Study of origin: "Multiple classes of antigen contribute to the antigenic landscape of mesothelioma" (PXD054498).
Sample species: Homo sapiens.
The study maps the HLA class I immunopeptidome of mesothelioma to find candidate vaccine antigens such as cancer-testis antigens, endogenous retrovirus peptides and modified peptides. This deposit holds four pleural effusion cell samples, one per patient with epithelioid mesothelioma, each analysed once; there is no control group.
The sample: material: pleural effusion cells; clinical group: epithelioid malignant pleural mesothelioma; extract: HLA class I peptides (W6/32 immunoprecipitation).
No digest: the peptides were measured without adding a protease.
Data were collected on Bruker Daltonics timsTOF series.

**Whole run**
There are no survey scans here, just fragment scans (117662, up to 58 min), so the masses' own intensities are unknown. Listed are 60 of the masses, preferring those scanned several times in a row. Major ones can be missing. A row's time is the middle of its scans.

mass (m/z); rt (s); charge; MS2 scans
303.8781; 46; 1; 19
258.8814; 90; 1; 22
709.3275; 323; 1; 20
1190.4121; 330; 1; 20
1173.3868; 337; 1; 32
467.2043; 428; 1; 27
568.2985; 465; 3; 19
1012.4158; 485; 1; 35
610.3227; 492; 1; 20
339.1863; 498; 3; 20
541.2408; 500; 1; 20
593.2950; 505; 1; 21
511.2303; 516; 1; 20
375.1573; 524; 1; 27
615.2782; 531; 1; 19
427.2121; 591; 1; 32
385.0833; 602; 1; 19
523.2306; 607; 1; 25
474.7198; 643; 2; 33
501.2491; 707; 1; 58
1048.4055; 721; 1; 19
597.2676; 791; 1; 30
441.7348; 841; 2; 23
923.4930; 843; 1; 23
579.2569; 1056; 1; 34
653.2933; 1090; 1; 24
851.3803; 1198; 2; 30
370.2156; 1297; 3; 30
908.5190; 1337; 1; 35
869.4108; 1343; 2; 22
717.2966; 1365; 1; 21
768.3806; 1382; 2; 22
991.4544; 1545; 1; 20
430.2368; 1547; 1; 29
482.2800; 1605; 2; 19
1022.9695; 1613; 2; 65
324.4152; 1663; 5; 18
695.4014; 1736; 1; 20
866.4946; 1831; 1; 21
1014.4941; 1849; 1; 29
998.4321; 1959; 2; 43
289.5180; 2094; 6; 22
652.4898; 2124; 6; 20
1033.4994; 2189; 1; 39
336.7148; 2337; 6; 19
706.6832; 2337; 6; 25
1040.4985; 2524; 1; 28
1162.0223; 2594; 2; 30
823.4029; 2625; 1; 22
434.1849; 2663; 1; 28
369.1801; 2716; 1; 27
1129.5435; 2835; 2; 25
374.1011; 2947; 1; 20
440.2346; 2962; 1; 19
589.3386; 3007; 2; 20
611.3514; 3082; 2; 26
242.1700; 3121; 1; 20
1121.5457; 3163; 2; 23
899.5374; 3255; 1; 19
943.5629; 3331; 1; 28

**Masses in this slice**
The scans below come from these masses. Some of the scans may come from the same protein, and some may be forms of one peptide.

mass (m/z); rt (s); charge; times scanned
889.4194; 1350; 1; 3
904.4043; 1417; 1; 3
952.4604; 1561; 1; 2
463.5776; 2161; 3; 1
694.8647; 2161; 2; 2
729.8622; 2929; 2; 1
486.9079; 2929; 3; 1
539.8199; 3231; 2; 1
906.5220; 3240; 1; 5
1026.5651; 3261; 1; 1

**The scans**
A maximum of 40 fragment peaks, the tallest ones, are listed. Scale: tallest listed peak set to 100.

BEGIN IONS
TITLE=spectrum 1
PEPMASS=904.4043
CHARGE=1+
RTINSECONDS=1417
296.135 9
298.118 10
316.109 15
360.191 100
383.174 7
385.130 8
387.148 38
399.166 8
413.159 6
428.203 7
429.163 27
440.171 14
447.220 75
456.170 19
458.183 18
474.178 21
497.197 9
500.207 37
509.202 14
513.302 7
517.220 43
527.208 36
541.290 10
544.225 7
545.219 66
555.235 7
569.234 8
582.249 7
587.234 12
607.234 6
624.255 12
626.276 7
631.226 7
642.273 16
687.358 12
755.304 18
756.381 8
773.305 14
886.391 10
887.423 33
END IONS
Marked peaks: y3 = 360.191, y4 = 447.220, b6 = 545.219, a6 = 517.220, b4 = 387.148, b6-H2O = 527.208, b5 = 458.183, b8-H2O = 755.304, b7 = 642.273, b3 = 316.109, b5-H2O = 440.171, b8 = 773.305, b7-H2O = 624.255, precursor-H2O = 886.391
Candidate: GEEAASPML
P(correct): 0.99
Protein: Cytoplasmic dynein 1 heavy chain 1 (DYNC1H1, Q14204)

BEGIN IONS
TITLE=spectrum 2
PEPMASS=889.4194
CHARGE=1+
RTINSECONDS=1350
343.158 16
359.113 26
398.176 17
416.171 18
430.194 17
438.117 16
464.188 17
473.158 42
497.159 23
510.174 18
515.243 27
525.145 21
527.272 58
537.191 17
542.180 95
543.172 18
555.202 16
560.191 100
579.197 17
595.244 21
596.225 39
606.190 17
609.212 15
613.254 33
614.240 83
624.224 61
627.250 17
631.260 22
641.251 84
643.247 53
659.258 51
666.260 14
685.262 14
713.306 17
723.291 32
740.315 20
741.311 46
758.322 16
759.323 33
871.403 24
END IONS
Marked peaks: b5 = 560.191, b5-H2O = 542.180, b6-H2O = 641.251, b6 = 659.258, b4 = 473.158, b3 = 359.113, precursor-H2O = 871.403, a6 = 631.260, b7-H2O = 740.315, b5-NH3 = 543.172, internal-DNSV = 416.171, b7 = 758.322
Candidate: NEDNSVVL
P(correct): 0.99
Protein: Cytoplasmic dynein 1 heavy chain 1 (DYNC1H1, Q14204)

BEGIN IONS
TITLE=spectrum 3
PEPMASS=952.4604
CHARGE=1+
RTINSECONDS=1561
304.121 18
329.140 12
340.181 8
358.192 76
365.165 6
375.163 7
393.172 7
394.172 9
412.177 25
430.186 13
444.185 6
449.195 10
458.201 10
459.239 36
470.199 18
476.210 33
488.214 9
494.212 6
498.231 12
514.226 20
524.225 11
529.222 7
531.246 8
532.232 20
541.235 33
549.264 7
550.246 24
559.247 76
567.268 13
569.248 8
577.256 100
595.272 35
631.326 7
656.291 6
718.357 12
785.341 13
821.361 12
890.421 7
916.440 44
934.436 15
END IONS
Marked peaks: b6-H2O = 577.256, y3 = 358.192, y4 = 459.239, b6 = 595.272, b5-H2O = 476.210, precursor-H2O = 934.436, a6 = 567.268, b8 = 821.361, y7 = 718.357, y3-H2O = 340.181, y6 = 631.326, b4 = 393.172, b4-H2O = 375.163, b5 = 494.212
Candidate: FSSATTPEL
P(correct): 0.99
Protein: Cytoplasmic dynein 1 heavy chain 1 (DYNC1H1, Q14204)

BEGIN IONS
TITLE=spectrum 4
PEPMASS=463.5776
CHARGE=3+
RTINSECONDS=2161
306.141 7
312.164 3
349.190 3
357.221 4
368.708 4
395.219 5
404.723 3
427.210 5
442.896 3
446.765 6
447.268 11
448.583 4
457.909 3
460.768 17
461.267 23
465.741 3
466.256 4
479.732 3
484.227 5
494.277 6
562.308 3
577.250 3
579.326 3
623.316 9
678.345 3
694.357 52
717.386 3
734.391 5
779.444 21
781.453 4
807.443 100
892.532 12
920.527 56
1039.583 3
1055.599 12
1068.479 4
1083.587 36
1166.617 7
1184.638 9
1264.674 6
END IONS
Marked peaks: b7 = 807.443, b8 = 920.527, b6 = 694.357, b9 = 1083.587, internal-ALLY = 461.267, a7 = 779.444, b8 2+ = 460.768, a9 = 1055.599, a8 = 892.532, b10 = 1184.638, b5 = 623.316, y2 = 306.141, b10-H2O = 1166.617, b4 = 494.277, b7-H2O 2+ = 395.219, b3 = 357.221, precursor-NH3 3+ = 457.909, b5 2+ = 312.164
Candidate: TVRHEALLYTW
P(correct): 0.99
Protein: Cytoplasmic dynein 1 heavy chain 1 (DYNC1H1, Q14204)

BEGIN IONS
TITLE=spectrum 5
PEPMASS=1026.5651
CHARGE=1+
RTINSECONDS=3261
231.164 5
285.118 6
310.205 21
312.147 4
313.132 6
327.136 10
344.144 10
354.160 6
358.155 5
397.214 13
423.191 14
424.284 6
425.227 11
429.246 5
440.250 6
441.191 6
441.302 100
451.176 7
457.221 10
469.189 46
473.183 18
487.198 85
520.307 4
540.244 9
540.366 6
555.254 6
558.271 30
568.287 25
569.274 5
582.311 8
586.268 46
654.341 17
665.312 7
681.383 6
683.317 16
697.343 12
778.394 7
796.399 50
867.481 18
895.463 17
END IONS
Marked peaks: y4 = 441.302, b4 = 487.198, b7 = 796.399, b5 = 586.268, b4-H2O = 469.189, a5 = 558.271, internal-VPL = 310.205, a8 = 867.481, b8 = 895.463, b6 = 683.317, internal-ELDV = 457.221, b6-H2O = 665.312, b7-H2O = 778.394, y5 = 540.366, internal-ELD = 358.155, y2 = 231.164, internal-DVP = 312.147
Candidate: EELDVPLVL
P(correct): 0.99
Protein: Cytoplasmic dynein 1 heavy chain 1 (DYNC1H1, Q14204)

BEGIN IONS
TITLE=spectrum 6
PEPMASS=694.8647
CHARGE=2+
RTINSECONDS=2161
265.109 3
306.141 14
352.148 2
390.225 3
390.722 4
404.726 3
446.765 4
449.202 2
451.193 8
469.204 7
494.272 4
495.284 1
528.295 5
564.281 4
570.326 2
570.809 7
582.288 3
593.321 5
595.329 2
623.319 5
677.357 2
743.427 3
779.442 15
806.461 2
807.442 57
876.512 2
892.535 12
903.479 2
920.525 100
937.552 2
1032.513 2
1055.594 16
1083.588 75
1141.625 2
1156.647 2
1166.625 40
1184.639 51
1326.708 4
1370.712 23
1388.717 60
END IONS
Same neutral mass as scan 4, at another charge and at about the same time. Recurring here: that scan's b4, b5, b7, b8, b9, b10 and y2.
Marked peaks: b8 = 920.525, b9 = 1083.588, precursor = 1388.717, b7 = 807.442, b10 = 1184.639, b10-H2O = 1166.625, a9 = 1055.594, a7 = 779.442, y2 = 306.141, a8 = 892.535, y3-H2O = 451.193, y3 = 469.204, b5 = 623.319, y4-H2O = 564.281, b4 = 494.272, y4 = 582.288, y8 = 1032.513, a5 = 595.329, a10 = 1156.647, b4 iso1 = 495.284
Candidate: TVRHEALLYTW
P(correct): 0.99
Protein: Cytoplasmic dynein 1 heavy chain 1 (DYNC1H1, Q14204)

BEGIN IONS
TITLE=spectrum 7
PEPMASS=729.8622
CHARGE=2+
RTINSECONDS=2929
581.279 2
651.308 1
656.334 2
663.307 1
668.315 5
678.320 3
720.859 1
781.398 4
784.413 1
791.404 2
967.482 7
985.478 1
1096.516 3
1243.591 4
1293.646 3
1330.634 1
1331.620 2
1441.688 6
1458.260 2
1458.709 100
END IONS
Marked peaks: precursor = 1458.709, y7 = 967.482, y5 = 668.315, y6 = 781.398, y9 = 1243.591, b10 = 1293.646, y8 = 1096.516, b5 = 678.320, y4 = 581.279, b6 = 791.404, precursor-H2O 2+ = 720.859, y10 = 1330.634
Candidate: KSFEWLSQMRF
P(correct): 0.99
Protein: Cytoplasmic dynein 1 heavy chain 1 (DYNC1H1, Q14204)

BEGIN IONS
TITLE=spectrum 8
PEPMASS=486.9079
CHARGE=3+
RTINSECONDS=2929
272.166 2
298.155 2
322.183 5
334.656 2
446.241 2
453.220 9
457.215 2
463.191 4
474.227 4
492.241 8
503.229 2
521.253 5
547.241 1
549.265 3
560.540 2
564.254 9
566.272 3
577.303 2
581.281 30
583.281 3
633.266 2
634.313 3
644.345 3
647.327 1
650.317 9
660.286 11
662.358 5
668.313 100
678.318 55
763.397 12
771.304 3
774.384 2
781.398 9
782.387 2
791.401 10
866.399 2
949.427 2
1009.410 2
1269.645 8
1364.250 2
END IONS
Same neutral mass as scan 7, at another charge and at about the same time. Recurring here: that scan's b5, b6, y4, y5 and y6.
Marked peaks: y5 = 668.313, b5 = 678.318, y4 = 581.281, y6-H2O = 763.397, b6 = 791.401, a5 = 650.317, y4-NH3 = 564.254, y3 = 453.220, y6 = 781.398, b4 = 492.241, y2 = 322.183, b4-H2O = 474.227, internal-FEW = 463.191, y5 2+ = 334.656, b6-NH3 = 774.384, internal-SQMR = 503.229, b10 2+ = 647.327
Candidate: KSFEWLSQMRF
P(correct): 0.99
Protein: Cytoplasmic dynein 1 heavy chain 1 (DYNC1H1, Q14204)

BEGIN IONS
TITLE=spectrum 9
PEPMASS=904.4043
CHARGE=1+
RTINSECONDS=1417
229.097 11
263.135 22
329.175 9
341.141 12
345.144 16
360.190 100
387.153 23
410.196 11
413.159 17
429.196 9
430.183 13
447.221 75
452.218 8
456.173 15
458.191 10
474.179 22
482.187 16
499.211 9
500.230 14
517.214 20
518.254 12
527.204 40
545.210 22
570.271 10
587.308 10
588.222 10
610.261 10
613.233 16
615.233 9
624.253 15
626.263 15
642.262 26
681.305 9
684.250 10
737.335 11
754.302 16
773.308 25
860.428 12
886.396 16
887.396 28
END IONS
The same precursor as scan 1 and at about the same time. The peaks in common include that scan's b4, b5, b6, b7, b8, y3 and y4.
Marked peaks: y3 = 360.190, y4 = 447.221, b6-H2O = 527.204, precursor-NH3 = 887.396, b7 = 642.262, b8 = 773.308, b4 = 387.153, y2 = 263.135, b6 = 545.210, a6 = 517.214, precursor-H2O = 886.396, b7-H2O = 624.253, y5-H2O = 500.230, a5 = 430.183, y5 = 518.254, internal-PM = 229.097, b5 = 458.191, y4-H2O = 429.196
Candidate: GEEAASPML
P(correct): 0.99
Protein: Cytoplasmic dynein 1 heavy chain 1 (DYNC1H1, Q14204)

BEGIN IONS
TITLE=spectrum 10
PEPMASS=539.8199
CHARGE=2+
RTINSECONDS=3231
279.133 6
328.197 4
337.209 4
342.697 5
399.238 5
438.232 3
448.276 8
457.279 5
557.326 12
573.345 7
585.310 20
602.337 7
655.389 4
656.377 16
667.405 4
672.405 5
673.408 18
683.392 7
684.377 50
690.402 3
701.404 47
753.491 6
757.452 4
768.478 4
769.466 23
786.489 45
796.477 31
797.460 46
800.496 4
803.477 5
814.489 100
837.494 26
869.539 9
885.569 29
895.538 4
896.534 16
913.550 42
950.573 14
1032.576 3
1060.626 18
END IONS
Marked peaks: b7 = 814.489, b6-NH3 = 684.377, b6 = 701.404, b7-NH3 = 797.460, a7 = 786.489, b8 = 913.550, b7-H2O = 796.477, a8 = 885.569, y7 = 837.494, b5-NH3 = 585.310, a6 = 673.408, b8-NH3 = 896.534, y8 = 950.573, b8-H2O 2+ = 448.276, b5 = 602.337, b6-H2O = 683.392, b6-NH3 2+ = 342.697, b8 2+ = 457.279, b7-NH3 2+ = 399.238, b8-H2O = 895.538
Candidate: QLGRFVLVF
P(correct): 0.99
Protein: Cytoplasmic dynein 1 heavy chain 1 (DYNC1H1, Q14204)

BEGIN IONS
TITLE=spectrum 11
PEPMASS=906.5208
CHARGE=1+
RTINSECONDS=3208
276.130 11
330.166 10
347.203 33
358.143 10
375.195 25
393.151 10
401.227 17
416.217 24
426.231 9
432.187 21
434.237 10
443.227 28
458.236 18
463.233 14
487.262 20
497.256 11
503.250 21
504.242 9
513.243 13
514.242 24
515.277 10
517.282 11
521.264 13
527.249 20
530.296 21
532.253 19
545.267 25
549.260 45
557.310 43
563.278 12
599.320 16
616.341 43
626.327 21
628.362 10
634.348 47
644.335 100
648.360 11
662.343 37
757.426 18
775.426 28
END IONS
Marked peaks: b6-H2O = 644.335, a6 = 634.348, b6 = 662.343, b3 = 347.203, b7 = 775.426, b5-H2O = 545.267, b7-H2O = 757.426, b5 = 563.278, b4 = 434.237
Candidate: FKASEVLL
P(correct): 0.65
Next best: FAGVSSIIL [0.25]
The evidence is split between these peptides.

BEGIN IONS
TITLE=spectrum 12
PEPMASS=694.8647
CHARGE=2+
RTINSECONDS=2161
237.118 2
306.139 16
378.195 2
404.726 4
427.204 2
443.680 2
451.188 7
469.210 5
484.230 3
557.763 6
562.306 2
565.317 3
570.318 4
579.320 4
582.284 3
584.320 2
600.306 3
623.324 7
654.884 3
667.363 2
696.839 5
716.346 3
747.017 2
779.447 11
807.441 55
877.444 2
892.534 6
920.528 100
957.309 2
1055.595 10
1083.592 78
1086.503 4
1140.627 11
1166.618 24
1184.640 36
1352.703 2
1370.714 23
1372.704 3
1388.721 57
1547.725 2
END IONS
The same precursor as scan 6 and at about the same time. Recurring here: scan 6's b5, b7, b8, b9, b10, y2, y3 and y4.
Marked peaks: b8 = 920.528, b9 = 1083.592, precursor = 1388.721, b7 = 807.441, b10 = 1184.640, b10-H2O = 1166.618, y2 = 306.139, a7 = 779.447, a9 = 1055.595, b5 = 623.324, y3-H2O = 451.188, a8 = 892.534, y3 = 469.210, y4 = 582.284, internal-LYT = 378.195, y7-H2O = 877.444, b10-NH3 2+ = 584.320
Candidate: TVRHEALLYTW
P(correct): 0.99
Protein: Cytoplasmic dynein 1 heavy chain 1 (DYNC1H1, Q14204)

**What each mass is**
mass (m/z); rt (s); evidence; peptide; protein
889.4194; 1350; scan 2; NEDNSVVL; DYNC1H1
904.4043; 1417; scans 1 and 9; GEEAASPML; DYNC1H1
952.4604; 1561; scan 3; FSSATTPEL; DYNC1H1
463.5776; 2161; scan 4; TVRHEALLYTW; DYNC1H1
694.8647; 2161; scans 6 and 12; TVRHEALLYTW; DYNC1H1
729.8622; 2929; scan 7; KSFEWLSQMRF; DYNC1H1
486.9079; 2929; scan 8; KSFEWLSQMRF; DYNC1H1
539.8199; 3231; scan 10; QLGRFVLVF; DYNC1H1
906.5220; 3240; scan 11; FKASEVLL (uncertain); -
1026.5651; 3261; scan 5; EELDVPLVL; DYNC1H1

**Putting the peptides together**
- Scans 1, 2, 3, 4, 5, 6, 7, 8, 9, 10 and 12: 7 peptides of Cytoplasmic dynein 1 heavy chain 1 (DYNC1H1, Q14204). These scans cover residues 1667-1674, 1834-1844, 1922-1930, 2405-2413, 2574-2584, 2622-2630 and 2903-2911 of its 4646 residues.